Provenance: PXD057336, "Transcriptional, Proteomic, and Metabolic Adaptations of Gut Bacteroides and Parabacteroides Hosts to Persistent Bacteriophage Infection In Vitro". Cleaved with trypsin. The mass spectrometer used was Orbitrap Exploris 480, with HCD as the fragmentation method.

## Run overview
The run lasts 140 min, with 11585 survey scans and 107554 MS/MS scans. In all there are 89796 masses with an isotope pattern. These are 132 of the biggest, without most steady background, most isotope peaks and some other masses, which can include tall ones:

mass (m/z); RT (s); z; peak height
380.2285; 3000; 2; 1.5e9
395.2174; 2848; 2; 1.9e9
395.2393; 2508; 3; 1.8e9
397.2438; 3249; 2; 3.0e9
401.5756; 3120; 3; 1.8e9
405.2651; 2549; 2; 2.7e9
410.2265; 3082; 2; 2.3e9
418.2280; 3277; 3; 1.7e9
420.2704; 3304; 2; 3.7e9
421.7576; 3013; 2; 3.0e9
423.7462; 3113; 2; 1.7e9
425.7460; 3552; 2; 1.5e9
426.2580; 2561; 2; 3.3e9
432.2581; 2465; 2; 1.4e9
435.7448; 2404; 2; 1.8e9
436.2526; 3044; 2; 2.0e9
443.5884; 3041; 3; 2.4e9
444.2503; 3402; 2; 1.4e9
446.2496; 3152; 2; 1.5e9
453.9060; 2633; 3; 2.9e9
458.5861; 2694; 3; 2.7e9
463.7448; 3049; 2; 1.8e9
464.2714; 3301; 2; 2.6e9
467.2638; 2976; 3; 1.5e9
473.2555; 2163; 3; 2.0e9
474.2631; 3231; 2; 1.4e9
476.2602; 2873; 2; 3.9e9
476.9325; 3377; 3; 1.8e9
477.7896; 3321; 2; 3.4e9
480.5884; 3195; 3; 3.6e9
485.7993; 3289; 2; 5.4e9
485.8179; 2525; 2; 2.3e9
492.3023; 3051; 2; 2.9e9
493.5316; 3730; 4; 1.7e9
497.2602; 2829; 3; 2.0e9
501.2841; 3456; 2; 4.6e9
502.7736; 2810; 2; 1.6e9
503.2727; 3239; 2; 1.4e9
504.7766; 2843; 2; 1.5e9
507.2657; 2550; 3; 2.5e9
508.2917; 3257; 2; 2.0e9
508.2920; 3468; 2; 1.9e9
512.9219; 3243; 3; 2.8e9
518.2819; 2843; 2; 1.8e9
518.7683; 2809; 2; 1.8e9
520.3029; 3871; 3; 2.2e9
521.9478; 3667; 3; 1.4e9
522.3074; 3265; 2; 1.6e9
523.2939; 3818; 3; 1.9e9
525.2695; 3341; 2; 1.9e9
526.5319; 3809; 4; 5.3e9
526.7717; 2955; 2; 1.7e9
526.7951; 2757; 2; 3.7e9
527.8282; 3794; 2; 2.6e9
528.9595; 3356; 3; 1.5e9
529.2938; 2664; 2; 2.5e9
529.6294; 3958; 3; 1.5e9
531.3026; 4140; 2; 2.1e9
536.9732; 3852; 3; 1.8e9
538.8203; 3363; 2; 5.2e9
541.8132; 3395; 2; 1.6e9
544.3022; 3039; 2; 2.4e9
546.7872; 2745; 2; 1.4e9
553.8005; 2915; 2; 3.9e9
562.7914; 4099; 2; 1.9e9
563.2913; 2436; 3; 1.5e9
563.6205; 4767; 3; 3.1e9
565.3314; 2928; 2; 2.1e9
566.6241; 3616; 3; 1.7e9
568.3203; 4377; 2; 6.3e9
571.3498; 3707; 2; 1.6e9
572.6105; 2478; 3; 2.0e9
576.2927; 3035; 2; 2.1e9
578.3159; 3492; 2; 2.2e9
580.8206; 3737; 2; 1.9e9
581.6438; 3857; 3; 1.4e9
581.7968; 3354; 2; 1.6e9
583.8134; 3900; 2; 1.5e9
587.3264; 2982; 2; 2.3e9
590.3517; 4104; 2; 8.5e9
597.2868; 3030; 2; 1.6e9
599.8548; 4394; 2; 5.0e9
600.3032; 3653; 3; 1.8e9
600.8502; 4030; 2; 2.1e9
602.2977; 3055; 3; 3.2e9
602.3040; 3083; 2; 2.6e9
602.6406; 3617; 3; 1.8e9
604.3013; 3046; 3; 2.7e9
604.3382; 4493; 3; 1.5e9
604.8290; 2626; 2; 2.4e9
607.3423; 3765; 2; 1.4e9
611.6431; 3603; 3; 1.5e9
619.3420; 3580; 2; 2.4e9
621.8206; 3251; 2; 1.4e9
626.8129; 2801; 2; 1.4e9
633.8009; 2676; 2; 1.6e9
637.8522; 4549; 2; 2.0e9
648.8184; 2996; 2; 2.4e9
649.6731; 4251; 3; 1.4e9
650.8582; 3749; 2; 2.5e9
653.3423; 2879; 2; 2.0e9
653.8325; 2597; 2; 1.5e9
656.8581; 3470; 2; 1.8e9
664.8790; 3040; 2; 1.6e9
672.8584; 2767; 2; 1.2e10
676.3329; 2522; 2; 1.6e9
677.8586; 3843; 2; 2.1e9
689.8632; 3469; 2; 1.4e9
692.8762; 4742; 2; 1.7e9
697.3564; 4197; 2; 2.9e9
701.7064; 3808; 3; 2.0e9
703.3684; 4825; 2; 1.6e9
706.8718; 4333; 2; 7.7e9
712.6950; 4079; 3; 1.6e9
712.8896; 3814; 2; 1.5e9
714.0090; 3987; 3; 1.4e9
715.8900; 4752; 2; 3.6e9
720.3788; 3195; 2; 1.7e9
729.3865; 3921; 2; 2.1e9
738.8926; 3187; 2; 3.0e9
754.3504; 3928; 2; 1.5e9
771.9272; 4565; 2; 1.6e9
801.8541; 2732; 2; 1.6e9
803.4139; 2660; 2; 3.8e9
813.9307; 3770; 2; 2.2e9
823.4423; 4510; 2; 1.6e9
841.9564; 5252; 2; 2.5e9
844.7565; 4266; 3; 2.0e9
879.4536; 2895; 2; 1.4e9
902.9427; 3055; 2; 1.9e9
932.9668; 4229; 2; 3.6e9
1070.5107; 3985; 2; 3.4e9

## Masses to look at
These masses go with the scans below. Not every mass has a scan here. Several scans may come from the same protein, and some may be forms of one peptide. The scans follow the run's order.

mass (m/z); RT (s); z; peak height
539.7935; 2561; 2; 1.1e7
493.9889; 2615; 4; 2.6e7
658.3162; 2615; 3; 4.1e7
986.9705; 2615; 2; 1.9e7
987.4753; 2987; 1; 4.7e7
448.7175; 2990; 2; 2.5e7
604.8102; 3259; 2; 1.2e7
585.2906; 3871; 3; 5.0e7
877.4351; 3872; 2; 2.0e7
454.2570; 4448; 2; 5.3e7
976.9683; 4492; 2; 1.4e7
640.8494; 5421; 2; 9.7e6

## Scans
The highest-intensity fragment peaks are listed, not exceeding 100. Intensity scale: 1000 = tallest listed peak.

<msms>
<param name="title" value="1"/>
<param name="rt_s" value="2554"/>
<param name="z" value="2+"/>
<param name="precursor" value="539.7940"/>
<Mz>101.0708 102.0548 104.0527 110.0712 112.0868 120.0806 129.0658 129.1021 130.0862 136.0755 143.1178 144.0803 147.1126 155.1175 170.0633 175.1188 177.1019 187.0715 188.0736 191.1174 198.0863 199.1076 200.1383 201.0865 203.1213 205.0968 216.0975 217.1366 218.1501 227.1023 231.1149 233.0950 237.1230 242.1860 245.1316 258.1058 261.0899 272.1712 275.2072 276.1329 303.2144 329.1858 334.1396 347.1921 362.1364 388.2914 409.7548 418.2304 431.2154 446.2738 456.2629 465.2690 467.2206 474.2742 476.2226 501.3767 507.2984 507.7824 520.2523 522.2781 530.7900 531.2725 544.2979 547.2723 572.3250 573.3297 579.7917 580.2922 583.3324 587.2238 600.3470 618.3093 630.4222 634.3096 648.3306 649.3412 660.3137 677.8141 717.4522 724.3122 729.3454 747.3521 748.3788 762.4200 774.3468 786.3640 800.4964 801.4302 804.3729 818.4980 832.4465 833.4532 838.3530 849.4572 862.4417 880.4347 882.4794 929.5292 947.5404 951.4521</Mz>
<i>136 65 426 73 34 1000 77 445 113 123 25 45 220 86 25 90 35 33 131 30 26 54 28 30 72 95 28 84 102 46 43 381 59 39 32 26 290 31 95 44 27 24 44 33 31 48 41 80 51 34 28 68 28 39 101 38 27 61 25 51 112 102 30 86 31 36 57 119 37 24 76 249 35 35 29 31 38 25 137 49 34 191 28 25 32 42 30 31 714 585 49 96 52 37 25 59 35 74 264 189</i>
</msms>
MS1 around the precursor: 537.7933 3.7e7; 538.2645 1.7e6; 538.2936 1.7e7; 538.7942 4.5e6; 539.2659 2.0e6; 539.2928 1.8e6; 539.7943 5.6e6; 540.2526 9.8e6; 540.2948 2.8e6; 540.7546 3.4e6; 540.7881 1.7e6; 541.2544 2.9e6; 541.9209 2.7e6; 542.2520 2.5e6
ID: METSELLKK
Est. probability: 75%
Runners-up: METSEILKK (prob. 25%)
The sequence fits with Ile and with Leu.
Peak annotations, assuming the first: 147.1126 = y1 | 275.2072 = y2 | 388.2914 = y3 | 501.3767 = y4 | 630.4222 = y5 | 717.4522 = y6 | 818.4980 = y7 | 409.7548 = y7(2+) | 947.5404 = y8 | 474.2742 = y8(2+) | 261.0899 = b2 | 362.1364 = b3 | 804.3729 = b7 | 129.1021 = y1-H2O | 130.0862 = y1-NH3 | 800.4964 = y7-H2O | 929.5292 = y8-H2O | 465.2690 = y8-H2O(2+) | 786.3640 = b7-H2O | 233.0950 = a2 | 334.1396 = a3 | 530.7900 = precursor-H2O(2+) | 242.1860 = int. LK | 431.2154 = int. TSEL | 102.0548 = immonium E | 104.0527 = immonium M
Apparently also in the isolation window: GAFGEAEAEAK, 2+, precursor 540.25. Ions: 129.0658 = b2 | 218.1501 = y2 | 276.1329 = b3 | 347.1921 = y3 | 418.2304 = y4 | 547.2723 = y5 | 618.3093 = y6 | 747.3521 = y7

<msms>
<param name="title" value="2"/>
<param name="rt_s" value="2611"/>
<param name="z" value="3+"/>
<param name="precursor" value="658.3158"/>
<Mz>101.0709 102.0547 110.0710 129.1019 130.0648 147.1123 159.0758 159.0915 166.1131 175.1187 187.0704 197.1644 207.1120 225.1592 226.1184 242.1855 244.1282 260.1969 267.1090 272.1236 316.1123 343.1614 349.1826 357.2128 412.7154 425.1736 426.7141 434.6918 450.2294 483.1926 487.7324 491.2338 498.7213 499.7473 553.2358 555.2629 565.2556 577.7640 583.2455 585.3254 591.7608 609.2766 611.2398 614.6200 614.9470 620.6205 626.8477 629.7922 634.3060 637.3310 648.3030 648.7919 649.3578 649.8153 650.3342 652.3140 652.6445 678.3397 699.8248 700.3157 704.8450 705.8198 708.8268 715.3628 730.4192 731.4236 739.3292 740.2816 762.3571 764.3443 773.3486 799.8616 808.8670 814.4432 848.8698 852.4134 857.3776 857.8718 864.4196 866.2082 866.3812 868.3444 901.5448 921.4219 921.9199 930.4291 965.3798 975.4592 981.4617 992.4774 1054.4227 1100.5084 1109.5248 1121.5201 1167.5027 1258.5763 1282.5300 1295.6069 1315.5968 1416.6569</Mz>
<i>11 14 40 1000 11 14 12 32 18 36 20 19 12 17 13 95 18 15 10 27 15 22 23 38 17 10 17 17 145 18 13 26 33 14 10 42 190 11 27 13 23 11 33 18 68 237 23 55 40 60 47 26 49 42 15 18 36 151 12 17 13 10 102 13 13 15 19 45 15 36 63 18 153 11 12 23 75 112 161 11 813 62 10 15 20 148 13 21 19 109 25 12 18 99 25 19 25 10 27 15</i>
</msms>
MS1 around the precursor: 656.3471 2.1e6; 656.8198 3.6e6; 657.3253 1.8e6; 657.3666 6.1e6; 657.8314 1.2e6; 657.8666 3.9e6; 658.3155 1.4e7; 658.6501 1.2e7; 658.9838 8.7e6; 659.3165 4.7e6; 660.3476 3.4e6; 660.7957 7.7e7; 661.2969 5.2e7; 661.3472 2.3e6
ID: IKDAETGHEQWIDTSSR
Est. probability: 99%
Peak annotations: 175.1187 = y1 | 349.1826 = y3 | 450.2294 = y4 | 565.2556 = y5 | 678.3397 = y6 | 864.4196 = y7 | 992.4774 = y8 | 1121.5201 = y9 | 1258.5763 = y10 | 629.7922 = y10(2+) | 1315.5968 = y11 | 1416.6569 = y12 | 708.8268 = y12(2+) | 773.3486 = y13(2+) | 808.8670 = y14(2+) | 866.3812 = y15(2+) | 930.4291 = y16(2+) | 620.6205 = y16(3+) | 242.1855 = b2 | 357.2128 = b3 | 715.3628 = b7 | 852.4134 = b8 | 426.7141 = b8(2+) | 981.4617 = b9 | 491.2338 = b9(2+) | 1109.5248 = b10 | 555.2629 = b10(2+) | 1295.6069 = b11 | 648.3030 = b11(2+) | 704.8450 = b12(2+) | 762.3571 = b13(2+) | 975.4592 = y8-NH3 | 487.7324 = y8-H2O(2+) | 699.8248 = y12-H2O(2+) | 700.3157 = y12-NH3(2+) | 764.3443 = y13-H2O(2+) | 799.8616 = y14-H2O(2+) | 857.3776 = y15-H2O(2+) | 857.8718 = y15-NH3(2+) | 921.4219 = y16-H2O(2+) | 921.9199 = y16-NH3(2+) | 225.1592 = b2-NH3 | 652.3140 = precursor-H2O(3+) | 652.6445 = precursor-NH3(3+) | 159.0758 = int. TG | 187.0704 = int. DA | 244.1282 = int. KD | 267.1090 = int. HE | 316.1123 = int. DAE | 425.1736 = int. ETGH | 101.0709 = immonium Q | 102.0547 = immonium E | 110.0710 = immonium H | 159.0915 = immonium W

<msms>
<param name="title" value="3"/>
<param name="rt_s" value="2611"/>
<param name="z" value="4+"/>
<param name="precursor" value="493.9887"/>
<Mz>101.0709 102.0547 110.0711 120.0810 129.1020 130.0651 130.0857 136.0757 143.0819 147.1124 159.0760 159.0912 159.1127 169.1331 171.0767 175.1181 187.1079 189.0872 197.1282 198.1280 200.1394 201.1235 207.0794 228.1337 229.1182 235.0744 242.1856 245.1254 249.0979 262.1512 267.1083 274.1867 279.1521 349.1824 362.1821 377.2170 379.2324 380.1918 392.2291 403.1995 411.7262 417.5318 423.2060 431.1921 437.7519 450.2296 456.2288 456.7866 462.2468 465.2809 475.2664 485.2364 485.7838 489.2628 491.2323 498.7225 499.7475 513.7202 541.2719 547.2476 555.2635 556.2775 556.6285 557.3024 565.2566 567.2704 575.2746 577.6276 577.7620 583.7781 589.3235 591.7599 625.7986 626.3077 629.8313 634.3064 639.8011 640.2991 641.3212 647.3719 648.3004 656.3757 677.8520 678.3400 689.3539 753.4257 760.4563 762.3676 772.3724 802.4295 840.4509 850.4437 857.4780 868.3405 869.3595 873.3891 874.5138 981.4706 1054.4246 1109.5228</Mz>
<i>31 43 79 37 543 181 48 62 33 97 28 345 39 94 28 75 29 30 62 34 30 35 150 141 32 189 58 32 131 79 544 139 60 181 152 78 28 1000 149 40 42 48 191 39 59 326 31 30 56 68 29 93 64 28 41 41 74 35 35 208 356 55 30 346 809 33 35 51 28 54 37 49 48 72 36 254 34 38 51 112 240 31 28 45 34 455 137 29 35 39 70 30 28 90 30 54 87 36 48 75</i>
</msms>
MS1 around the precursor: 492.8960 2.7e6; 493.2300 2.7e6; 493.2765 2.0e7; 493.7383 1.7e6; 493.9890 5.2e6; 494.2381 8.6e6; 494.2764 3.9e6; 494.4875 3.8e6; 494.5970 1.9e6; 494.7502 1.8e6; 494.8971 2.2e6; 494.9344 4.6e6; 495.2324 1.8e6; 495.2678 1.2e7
The same neutral mass as scan 2, in a different charge state and at about the same time. Recurring here: that scan's b10(2+), b11(2+), b13(2+), y1, y3, y4, y5 and y6.
ID: IKDAETGHEQWIDTSSR
Est. probability: 99%
Peak annotations: 175.1181 = y1 | 262.1512 = y2 | 349.1824 = y3 | 450.2296 = y4 | 565.2566 = y5 | 678.3400 = y6 | 242.1856 = b2 | 557.3024 = b5 | 279.1521 = b5(2+) | 981.4706 = b9 | 491.2323 = b9(2+) | 1109.5228 = b10 | 555.2635 = b10(2+) | 648.3004 = b11(2+) | 762.3676 = b13(2+) | 245.1254 = y2-NH3 | 547.2476 = y5-H2O | 641.3212 = b6-NH3 | 639.8011 = b11-NH3(2+) | 101.0709 = immonium Q | 102.0547 = immonium E | 110.0711 = immonium H | 159.0912 = immonium W | 640.2991 = b11-NH3(2+) 13C
Apparently also in the isolation window: M[+15.9949]SPVPADVR, 2+, precursor 494.25. Ions: 235.0744 = b2 | 274.1867 = y2 | 431.1921 = b4 | 656.3757 = y6 | 753.4257 = y7 | 840.4509 = y8

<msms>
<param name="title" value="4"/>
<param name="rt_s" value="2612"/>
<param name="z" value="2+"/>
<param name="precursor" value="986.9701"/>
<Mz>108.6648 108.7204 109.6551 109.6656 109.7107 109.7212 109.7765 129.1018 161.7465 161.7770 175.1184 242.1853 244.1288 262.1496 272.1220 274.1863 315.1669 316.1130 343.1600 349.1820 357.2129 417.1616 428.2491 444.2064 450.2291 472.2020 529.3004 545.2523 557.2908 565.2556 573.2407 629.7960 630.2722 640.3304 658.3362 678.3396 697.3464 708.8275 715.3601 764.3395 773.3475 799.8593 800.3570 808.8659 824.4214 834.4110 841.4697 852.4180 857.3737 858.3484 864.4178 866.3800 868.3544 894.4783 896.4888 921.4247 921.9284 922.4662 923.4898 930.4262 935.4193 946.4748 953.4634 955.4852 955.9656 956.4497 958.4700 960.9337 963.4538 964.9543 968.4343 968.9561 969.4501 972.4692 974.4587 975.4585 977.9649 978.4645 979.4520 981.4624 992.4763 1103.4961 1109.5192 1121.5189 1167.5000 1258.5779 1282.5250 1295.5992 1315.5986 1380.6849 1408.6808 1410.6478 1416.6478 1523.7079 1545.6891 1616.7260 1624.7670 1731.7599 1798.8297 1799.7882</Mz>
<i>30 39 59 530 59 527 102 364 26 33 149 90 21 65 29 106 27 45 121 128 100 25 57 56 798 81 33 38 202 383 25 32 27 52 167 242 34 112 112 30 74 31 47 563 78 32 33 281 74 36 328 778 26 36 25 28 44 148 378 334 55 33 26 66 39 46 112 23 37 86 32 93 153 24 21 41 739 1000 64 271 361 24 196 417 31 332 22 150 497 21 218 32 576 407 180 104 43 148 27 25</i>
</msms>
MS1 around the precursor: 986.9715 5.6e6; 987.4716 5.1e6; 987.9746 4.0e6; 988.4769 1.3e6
Same neutral mass as scan 3, at another charge and at about the same time. The peaks in common include scan 3's b9, b10, y1, y2, y3, y4, y5 and y6.
ID: IKDAETGHEQWIDTSSR
Est. probability: 99%
Peak annotations: 175.1184 = y1 | 262.1496 = y2 | 349.1820 = y3 | 450.2291 = y4 | 565.2556 = y5 | 678.3396 = y6 | 864.4178 = y7 | 992.4763 = y8 | 1121.5189 = y9 | 1258.5779 = y10 | 629.7960 = y10(2+) | 1315.5986 = y11 | 1416.6478 = y12 | 708.8275 = y12(2+) | 1545.6891 = y13 | 773.3475 = y13(2+) | 1616.7260 = y14 | 808.8659 = y14(2+) | 1731.7599 = y15 | 866.3800 = y15(2+) | 930.4262 = y16(2+) | 242.1853 = b2 | 357.2129 = b3 | 428.2491 = b4 | 557.2908 = b5 | 658.3362 = b6 | 715.3601 = b7 | 852.4180 = b8 | 981.4624 = b9 | 1109.5192 = b10 | 1295.5992 = b11 | 1408.6808 = b12 | 1523.7079 = b13 | 1624.7670 = b14 | 1798.8297 = b16 | 974.4587 = y8-H2O | 975.4585 = y8-NH3 | 764.3395 = y13-H2O(2+) | 799.8593 = y14-H2O(2+) | 800.3570 = y14-NH3(2+) | 857.3737 = y15-H2O(2+) | 921.4247 = y16-H2O(2+) | 640.3304 = b6-H2O | 697.3464 = b7-H2O | 834.4110 = b8-H2O | 963.4538 = b9-H2O | 529.3004 = a5 | 824.4214 = a8 | 953.4634 = a9 | 1380.6849 = a12 | 977.9649 = precursor-H2O(2+) | 978.4645 = precursor-NH3(2+) | 244.1288 = int. KD | 315.1669 = int. KDA | 316.1130 = int. DAE | 417.1616 = int. DAET | 444.2064 = int. KDAE | 921.9284 = y16-H2O(2+) 13C

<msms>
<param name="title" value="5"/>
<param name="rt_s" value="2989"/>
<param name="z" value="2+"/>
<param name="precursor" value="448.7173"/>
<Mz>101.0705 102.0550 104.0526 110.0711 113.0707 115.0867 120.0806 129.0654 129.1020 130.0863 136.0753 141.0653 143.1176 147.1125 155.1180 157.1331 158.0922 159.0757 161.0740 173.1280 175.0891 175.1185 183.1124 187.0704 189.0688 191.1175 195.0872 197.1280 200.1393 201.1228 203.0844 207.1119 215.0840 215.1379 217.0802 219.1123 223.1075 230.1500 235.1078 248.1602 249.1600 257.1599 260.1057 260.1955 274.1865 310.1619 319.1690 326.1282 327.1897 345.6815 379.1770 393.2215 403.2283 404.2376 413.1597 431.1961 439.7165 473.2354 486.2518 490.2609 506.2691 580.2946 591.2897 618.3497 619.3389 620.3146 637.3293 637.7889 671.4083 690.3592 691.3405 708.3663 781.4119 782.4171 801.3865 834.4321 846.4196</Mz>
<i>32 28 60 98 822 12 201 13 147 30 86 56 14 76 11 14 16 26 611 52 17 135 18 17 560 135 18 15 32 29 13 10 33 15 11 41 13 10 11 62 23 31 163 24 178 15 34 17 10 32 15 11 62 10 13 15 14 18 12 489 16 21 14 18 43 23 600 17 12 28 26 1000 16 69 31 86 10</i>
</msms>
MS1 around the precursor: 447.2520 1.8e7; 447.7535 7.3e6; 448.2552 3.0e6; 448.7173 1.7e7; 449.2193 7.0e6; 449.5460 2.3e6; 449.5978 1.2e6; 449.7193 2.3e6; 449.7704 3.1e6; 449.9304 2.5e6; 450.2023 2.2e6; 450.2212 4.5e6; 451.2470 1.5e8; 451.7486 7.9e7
ID: GMAFSEVR
Est. probability: 99%
Peak annotations: 175.1185 = y1 | 274.1865 = y2 | 403.2283 = y3 | 490.2609 = y4 | 637.3293 = y5 | 319.1690 = y5(2+) | 708.3663 = y6 | 189.0688 = b2 | 260.1057 = b3 | 158.0922 = y1-NH3 | 257.1599 = y2-NH3 | 473.2354 = y4-NH3 | 310.1619 = y5-H2O(2+) | 690.3592 = y6-H2O | 691.3405 = y6-NH3 | 345.6815 = y6-H2O(2+) | 161.0740 = a2 | 439.7165 = precursor-H2O(2+) | 175.0891 = int. MA-CO | 191.1175 = int. AF-CO | 203.0844 = int. MA | 207.1119 = int. FS-CO | 217.0802 = int. SE | 219.1123 = int. AF | 235.1078 = int. FS | 102.0550 = immonium E | 104.0526 = immonium M | 120.0806 = immonium F

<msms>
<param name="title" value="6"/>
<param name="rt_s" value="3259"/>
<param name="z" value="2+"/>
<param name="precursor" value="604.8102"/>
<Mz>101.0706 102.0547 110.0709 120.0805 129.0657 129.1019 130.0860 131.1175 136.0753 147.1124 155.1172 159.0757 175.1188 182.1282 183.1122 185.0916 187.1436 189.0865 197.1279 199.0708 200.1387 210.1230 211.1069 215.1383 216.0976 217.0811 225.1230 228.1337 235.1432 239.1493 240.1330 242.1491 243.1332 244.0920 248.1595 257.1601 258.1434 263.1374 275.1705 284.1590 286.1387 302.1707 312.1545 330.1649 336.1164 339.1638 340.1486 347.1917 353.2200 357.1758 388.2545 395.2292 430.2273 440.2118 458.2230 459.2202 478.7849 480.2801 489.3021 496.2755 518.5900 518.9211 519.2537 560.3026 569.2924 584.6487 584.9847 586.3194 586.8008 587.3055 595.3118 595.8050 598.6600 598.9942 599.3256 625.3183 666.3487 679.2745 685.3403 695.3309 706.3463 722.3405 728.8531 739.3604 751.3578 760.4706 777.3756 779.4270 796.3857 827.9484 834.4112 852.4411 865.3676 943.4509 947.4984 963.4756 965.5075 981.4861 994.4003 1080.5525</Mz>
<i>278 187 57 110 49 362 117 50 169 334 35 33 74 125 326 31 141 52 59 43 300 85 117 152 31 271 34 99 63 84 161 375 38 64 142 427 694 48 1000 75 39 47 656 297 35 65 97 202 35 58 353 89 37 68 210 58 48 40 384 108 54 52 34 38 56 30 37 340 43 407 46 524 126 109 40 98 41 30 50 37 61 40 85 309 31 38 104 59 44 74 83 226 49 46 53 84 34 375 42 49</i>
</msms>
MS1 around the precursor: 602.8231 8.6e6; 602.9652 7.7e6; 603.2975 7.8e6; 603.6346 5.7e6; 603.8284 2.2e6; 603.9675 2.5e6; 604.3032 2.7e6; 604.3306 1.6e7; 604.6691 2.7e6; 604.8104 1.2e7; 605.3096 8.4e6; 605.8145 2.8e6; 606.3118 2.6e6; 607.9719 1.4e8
ID: QVELNETFTK
Est. probability: 99%
Peak annotations: 147.1124 = y1 | 248.1595 = y2 | 395.2292 = y3 | 496.2755 = y4 | 625.3183 = y5 | 739.3604 = y6 | 852.4411 = y7 | 981.4861 = y8 | 1080.5525 = y9 | 228.1337 = b2 | 357.1758 = b3 | 129.1019 = y1-H2O | 130.0860 = y1-NH3 | 722.3405 = y6-NH3 | 963.4756 = y8-H2O | 210.1230 = b2-H2O | 211.1069 = b2-NH3 | 339.1638 = b3-H2O | 340.1486 = b3-NH3 | 695.3309 = b6-H2O | 796.3857 = b7-H2O | 943.4509 = b8-H2O | 101.0706 = a1 | 200.1387 = a2 | 595.8050 = precursor-H2O(2+) | 458.2230 = int. LNET | 102.0547 = immonium E | 120.0805 = immonium F

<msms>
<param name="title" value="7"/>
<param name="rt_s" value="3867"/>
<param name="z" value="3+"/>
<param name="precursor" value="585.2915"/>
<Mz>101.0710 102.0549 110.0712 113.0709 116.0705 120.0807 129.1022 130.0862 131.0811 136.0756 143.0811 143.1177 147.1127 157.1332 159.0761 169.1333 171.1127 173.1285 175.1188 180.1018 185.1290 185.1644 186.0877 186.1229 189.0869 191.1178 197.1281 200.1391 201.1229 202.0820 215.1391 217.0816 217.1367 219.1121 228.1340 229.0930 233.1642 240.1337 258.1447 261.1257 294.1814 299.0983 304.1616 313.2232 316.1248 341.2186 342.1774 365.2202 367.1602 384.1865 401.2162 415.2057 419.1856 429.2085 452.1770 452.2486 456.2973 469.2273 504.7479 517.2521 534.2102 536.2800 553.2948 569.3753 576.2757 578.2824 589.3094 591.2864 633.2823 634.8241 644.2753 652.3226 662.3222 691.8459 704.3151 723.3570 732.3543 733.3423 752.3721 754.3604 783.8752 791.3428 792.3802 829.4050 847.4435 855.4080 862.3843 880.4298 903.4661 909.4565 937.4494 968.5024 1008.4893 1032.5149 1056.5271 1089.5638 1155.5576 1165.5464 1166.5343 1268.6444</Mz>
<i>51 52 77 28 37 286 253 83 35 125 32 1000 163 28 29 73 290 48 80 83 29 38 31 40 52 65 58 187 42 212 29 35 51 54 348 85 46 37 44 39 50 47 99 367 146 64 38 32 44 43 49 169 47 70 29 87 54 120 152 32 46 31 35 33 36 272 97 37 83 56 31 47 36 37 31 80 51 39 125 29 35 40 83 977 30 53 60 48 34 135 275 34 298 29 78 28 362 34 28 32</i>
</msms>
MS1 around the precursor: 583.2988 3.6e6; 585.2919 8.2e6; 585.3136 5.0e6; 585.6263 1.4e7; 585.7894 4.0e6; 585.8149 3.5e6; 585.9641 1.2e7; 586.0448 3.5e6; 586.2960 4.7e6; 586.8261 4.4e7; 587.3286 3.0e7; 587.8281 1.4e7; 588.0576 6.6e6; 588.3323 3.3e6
ID: GLSNNIFAGQYHSAFK
Est. probability: 99%
Peak annotations: 147.1127 = y1 | 294.1814 = y2 | 365.2202 = y3 | 452.2486 = y4 | 589.3094 = y5 | 752.3721 = y6 | 880.4298 = y7 | 937.4494 = y8 | 469.2273 = y8(2+) | 1008.4893 = y9 | 504.7479 = y9(2+) | 1155.5576 = y10 | 578.2824 = y10(2+) | 1268.6444 = y11 | 634.8241 = y11(2+) | 691.8459 = y12(2+) | 792.3802 = y14(2+) | 171.1127 = b2 | 258.1447 = b3 | 129.1022 = y1-H2O | 130.0862 = y1-NH3 | 783.8752 = y14-NH3(2+) | 240.1337 = b3-H2O | 143.1177 = a2 | 131.0811 = int. SA-CO | 159.0761 = int. SA | 173.1285 = int. LS-CO | 186.0877 = int. GQ | 191.1178 = int. FA-CO | 201.1229 = int. LS | 202.0820 = int. SN | 219.1121 = int. FA | 229.0930 = int. NN | 316.1248 = int. SNN | 342.1774 = int. NNI | 429.2085 = int. LSNN | 101.0710 = immonium Q | 110.0712 = immonium H | 120.0807 = immonium F | 136.0756 = immonium Y
Apparently also in the isolation window: IGGIPVVDDER, 2+, precursor 585.31. Ions: 175.1188 = y1 | 228.1340 = b3 | 304.1616 = y2 | 341.2186 = b4 | 419.1856 = y3 | 633.2823 = y5 | 732.3543 = y6 | 829.4050 = y7 | 1056.5271 = y10

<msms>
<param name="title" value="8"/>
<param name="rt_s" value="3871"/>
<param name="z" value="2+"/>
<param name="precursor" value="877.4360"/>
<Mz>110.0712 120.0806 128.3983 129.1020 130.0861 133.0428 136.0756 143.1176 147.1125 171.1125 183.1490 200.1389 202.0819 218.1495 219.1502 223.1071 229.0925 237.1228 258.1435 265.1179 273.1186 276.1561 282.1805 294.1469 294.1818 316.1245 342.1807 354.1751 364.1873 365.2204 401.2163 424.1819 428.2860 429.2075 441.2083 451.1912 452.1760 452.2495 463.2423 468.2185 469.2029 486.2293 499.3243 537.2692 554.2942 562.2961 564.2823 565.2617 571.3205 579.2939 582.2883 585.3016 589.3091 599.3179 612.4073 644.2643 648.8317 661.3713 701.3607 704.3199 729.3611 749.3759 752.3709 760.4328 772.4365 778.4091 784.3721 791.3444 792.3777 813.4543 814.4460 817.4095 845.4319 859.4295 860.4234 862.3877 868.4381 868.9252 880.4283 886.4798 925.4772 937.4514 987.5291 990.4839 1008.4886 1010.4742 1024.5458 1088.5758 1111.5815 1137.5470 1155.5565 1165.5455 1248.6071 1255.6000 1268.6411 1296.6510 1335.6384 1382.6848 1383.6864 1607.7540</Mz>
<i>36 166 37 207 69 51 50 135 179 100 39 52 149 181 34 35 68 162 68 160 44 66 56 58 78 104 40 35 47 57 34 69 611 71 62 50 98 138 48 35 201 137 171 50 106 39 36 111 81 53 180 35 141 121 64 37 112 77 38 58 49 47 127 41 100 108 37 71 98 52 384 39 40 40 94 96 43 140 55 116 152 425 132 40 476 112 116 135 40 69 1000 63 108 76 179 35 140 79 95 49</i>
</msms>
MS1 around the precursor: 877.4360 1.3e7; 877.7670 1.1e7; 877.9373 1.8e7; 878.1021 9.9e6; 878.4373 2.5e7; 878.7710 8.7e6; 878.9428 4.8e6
Same neutral mass as scan 7, in a different charge state and at about the same time. Shared peaks include scan 7's y5, y6, y7, y8, y9, y10, y11 and y14(2+).
ID: GLSNNIFAGQYHSAFK
Est. probability: 99%
Peak annotations: 147.1125 = y1 | 294.1818 = y2 | 365.2204 = y3 | 452.2495 = y4 | 589.3091 = y5 | 752.3709 = y6 | 880.4283 = y7 | 937.4514 = y8 | 1008.4886 = y9 | 1155.5565 = y10 | 1268.6411 = y11 | 1382.6848 = y12 | 792.3777 = y14(2+) | 171.1125 = b2 | 258.1435 = b3 | 486.2293 = b5 | 599.3179 = b6 | 1607.7540 = b15 | 129.1020 = y1-H2O | 130.0861 = y1-NH3 | 990.4839 = y9-H2O | 1137.5470 = y10-H2O | 354.1751 = b4-H2O | 468.2185 = b5-H2O | 469.2029 = b5-NH3 | 582.2883 = b6-NH3 | 729.3611 = b7-NH3 | 143.1176 = a2 | 571.3205 = a6 | 868.4381 = precursor-H2O(2+) | 868.9252 = precursor-NH3(2+) | 202.0819 = int. SN | 229.0925 = int. NN | 316.1245 = int. SNN | 429.2075 = int. LSNN | 110.0712 = immonium H | 120.0806 = immonium F | 136.0756 = immonium Y
Apparently also in the isolation window: TYVKGTQFVSNASC[+57.0215]TTNC[+57.0215]LAPIAK, 3+, precursor 877.77. Ions: 218.1495 = y2 | 265.1179 = b2 | 364.1873 = b3 | 428.2860 = y4 | 499.3243 = y5 | 612.4073 = y6 | 772.4365 = y7 | 778.4091 = b7 | 886.4798 = y8 | 925.4772 = b8 | 987.5291 = y9 | 1024.5458 = b9 | 1088.5758 = y10 | 1111.5815 = b10 | 1248.6071 = y11 | 1296.6510 = b12 | 1335.6384 = y12 | 1383.6864 = b13

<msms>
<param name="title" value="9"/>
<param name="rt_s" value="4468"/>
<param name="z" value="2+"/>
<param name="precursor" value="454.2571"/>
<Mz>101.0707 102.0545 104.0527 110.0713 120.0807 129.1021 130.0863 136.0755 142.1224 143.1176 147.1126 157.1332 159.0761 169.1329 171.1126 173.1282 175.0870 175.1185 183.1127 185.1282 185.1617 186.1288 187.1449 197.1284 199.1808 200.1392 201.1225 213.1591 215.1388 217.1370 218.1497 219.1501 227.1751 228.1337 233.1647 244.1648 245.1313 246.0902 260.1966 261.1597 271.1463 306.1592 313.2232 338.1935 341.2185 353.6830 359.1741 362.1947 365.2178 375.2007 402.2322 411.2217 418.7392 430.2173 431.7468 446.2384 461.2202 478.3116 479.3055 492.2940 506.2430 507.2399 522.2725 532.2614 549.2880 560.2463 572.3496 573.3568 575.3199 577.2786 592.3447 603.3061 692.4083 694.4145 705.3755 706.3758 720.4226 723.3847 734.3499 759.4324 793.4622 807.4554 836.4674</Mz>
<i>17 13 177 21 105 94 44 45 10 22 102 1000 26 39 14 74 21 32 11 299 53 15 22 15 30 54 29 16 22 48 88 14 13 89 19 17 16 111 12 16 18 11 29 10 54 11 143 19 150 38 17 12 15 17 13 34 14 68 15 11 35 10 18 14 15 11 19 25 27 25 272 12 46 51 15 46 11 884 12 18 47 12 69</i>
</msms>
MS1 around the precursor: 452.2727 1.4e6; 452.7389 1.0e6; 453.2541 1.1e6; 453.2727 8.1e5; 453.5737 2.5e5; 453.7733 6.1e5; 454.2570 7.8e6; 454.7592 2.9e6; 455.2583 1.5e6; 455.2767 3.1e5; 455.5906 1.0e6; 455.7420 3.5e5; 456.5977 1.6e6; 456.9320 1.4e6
ID: ALMNLFAK
Est. probability: 99%
Peak annotations: 147.1126 = y1 | 218.1497 = y2 | 365.2178 = y3 | 592.3447 = y5 | 723.3847 = y6 | 362.1947 = y6(2+) | 836.4674 = y7 | 418.7392 = y7(2+) | 185.1282 = b2 | 129.1021 = y1-H2O | 130.0863 = y1-NH3 | 200.1392 = y2-H2O | 201.1225 = y2-NH3 | 575.3199 = y5-NH3 | 353.6830 = y6-NH3(2+) | 157.1332 = a2 | 217.1370 = int. LM-CO | 228.1337 = int. NL | 233.1647 = int. LF-CO | 245.1313 = int. LM | 246.0902 = int. MN | 261.1597 = int. LF | 359.1741 = int. LMN | 375.2007 = int. NLF | 446.2384 = int. NLFA | 506.2430 = int. MNLF | 104.0527 = immonium M | 120.0807 = immonium F

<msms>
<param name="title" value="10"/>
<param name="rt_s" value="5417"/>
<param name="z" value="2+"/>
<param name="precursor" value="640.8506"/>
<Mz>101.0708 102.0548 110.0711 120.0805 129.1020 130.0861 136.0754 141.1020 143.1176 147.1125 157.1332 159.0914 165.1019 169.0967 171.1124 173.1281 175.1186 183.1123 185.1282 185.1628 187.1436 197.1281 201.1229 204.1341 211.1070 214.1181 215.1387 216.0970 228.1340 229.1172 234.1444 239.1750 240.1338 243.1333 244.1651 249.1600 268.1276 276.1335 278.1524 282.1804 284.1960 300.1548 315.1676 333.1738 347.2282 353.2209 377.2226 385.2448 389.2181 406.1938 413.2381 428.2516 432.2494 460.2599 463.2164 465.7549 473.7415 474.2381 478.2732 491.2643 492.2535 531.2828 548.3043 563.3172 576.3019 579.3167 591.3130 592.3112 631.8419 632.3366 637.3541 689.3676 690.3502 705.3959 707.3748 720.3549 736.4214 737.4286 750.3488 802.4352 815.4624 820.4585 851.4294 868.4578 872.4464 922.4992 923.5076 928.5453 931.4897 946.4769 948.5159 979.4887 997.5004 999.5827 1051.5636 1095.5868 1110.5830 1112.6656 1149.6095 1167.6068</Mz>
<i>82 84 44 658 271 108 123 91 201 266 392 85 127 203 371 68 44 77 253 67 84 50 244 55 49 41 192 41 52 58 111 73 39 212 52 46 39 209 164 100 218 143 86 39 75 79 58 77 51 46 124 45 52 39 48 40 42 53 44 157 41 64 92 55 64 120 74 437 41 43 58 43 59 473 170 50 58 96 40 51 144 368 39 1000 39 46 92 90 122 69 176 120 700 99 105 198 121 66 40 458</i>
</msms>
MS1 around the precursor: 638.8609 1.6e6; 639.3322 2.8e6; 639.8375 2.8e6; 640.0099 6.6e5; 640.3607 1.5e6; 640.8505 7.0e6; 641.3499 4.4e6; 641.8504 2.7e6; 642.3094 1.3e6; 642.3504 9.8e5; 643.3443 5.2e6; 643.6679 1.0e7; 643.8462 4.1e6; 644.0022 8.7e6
ID: LGLEYLTNVMK
Est. probability: 99%
Peak annotations: 147.1125 = y1 | 278.1524 = y2 | 377.2226 = y3 | 491.2643 = y4 | 592.3112 = y5 | 705.3959 = y6 | 868.4578 = y7 | 997.5004 = y8 | 1110.5830 = y9 | 1167.6068 = y10 | 171.1124 = b2 | 284.1960 = b3 | 413.2381 = b4 | 576.3019 = b5 | 129.1020 = y1-H2O | 130.0861 = y1-NH3 | 474.2381 = y4-NH3 | 851.4294 = y7-NH3 | 979.4887 = y8-H2O | 143.1176 = a2 | 385.2448 = a4 | 548.3043 = a5 | 631.8419 = precursor-H2O(2+) | 632.3366 = precursor-NH3(2+) | 187.1436 = int. LT-CO | 197.1281 = int. LT-H2O | 214.1181 = int. NV | 215.1387 = int. LT | 216.0970 = int. TN | 243.1333 = int. LE | 300.1548 = int. GLE | 315.1676 = int. TNV | 406.1938 = int. LEY | 428.2516 = int. LTNV | 463.2164 = int. GLEY | 102.0548 = immonium E | 136.0754 = immonium Y
Apparently also in the isolation window: ALFQLQTMLSK, 2+, precursor 640.36. Ions: 185.1282 = b2 | 234.1444 = y2 | 347.2282 = y3 | 579.3167 = y5 | 707.3748 = y6 | 820.4585 = y7 | 948.5159 = y8 | 1095.5868 = y9

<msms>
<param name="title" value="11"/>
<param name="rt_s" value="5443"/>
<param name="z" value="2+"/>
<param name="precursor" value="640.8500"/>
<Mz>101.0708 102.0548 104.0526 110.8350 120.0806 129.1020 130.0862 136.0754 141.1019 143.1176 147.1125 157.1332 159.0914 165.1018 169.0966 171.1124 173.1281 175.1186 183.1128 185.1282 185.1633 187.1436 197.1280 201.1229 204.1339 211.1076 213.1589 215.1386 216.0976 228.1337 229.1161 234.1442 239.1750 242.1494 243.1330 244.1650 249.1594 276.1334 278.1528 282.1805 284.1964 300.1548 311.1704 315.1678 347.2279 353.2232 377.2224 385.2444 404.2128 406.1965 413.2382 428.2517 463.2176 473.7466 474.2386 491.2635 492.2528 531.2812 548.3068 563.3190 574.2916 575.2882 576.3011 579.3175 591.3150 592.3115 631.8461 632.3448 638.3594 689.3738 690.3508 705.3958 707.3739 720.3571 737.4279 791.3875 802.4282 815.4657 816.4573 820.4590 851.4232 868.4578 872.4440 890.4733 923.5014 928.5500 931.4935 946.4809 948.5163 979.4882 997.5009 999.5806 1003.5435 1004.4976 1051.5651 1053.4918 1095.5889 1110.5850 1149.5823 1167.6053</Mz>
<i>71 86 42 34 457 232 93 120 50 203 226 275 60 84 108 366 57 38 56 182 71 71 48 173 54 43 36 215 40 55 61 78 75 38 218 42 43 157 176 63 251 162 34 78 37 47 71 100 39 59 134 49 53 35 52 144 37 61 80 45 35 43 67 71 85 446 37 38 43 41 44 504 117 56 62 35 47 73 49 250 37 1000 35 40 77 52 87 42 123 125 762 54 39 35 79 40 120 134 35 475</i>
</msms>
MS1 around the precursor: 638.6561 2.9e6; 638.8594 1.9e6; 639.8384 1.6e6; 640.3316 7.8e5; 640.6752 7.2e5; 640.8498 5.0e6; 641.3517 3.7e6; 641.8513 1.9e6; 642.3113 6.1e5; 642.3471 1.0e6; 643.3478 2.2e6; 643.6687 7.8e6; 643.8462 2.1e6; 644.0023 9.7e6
The same precursor as scan 10 and at about the same time. Shared peaks include that scan's y3, y4, y5, y6, y7, y8, y9 and y10.
ID: LGLEYLTNVMK
Est. probability: 99%
Peak annotations: 147.1125 = y1 | 278.1528 = y2 | 377.2224 = y3 | 491.2635 = y4 | 592.3115 = y5 | 705.3958 = y6 | 868.4578 = y7 | 997.5009 = y8 | 1110.5850 = y9 | 1167.6053 = y10 | 171.1124 = b2 | 284.1964 = b3 | 413.2382 = b4 | 576.3011 = b5 | 1003.5435 = b9 | 129.1020 = y1-H2O | 130.0862 = y1-NH3 | 474.2386 = y4-NH3 | 575.2882 = y5-NH3 | 851.4232 = y7-NH3 | 979.4882 = y8-H2O | 143.1176 = a2 | 385.2444 = a4 | 548.3068 = a5 | 631.8461 = precursor-H2O(2+) | 187.1436 = int. LT-CO | 197.1280 = int. LT-H2O | 215.1386 = int. LT | 216.0976 = int. TN | 243.1330 = int. LE | 300.1548 = int. GLE | 315.1678 = int. TNV | 406.1965 = int. LEY | 428.2517 = int. LTNV | 463.2176 = int. GLEY | 102.0548 = immonium E | 104.0526 = immonium M | 136.0754 = immonium Y | 632.3448 = precursor-H2O(2+) 13C
Apparently also in the isolation window: ALFQLQTMLSK, 2+, precursor 640.36. Ions: 185.1282 = b2 | 234.1442 = y2 | 347.2279 = y3 | 579.3175 = y5 | 707.3739 = y6 | 820.4590 = y7 | 948.5163 = y8 | 1095.5889 = y9

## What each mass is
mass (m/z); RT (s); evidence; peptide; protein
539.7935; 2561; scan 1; METSELLKK (I or L uncertain); DUF58 domain-containing protein (A0A139KQL0)
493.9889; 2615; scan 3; IKDAETGHEQWIDTSSR; DUF58 domain-containing protein (A0A139KQL0)
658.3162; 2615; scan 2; IKDAETGHEQWIDTSSR; DUF58 domain-containing protein (A0A139KQL0)
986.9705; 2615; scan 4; IKDAETGHEQWIDTSSR; DUF58 domain-containing protein (A0A139KQL0)
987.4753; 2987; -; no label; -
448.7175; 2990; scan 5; GMAFSEVR; DUF58 domain-containing protein (A0A139KQL0)
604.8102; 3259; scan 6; QVELNETFTK; DUF58 domain-containing protein (A0A139KQL0)
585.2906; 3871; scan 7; GLSNNIFAGQYHSAFK; DUF58 domain-containing protein (A0A139KQL0)
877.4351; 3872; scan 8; GLSNNIFAGQYHSAFK; DUF58 domain-containing protein (A0A139KQL0)
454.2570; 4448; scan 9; ALMNLFAK; DUF58 domain-containing protein (A0A139KQL0)
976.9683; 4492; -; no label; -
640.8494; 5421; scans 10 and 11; LGLEYLTNVMK; DUF58 domain-containing protein (A0A139KQL0)

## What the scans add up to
- Scans 1, 2, 3, 4, 5, 6, 7, 8, 9, 10 and 11: 7 peptides of DUF58 domain-containing protein (DW712_12770, A0A139KQL0, Bacteroides intestinalis). These scans cover residues 1-9, 19-34, 37-44, 163-173, 224-240, 254-263 and 280-287 of its 289 residues.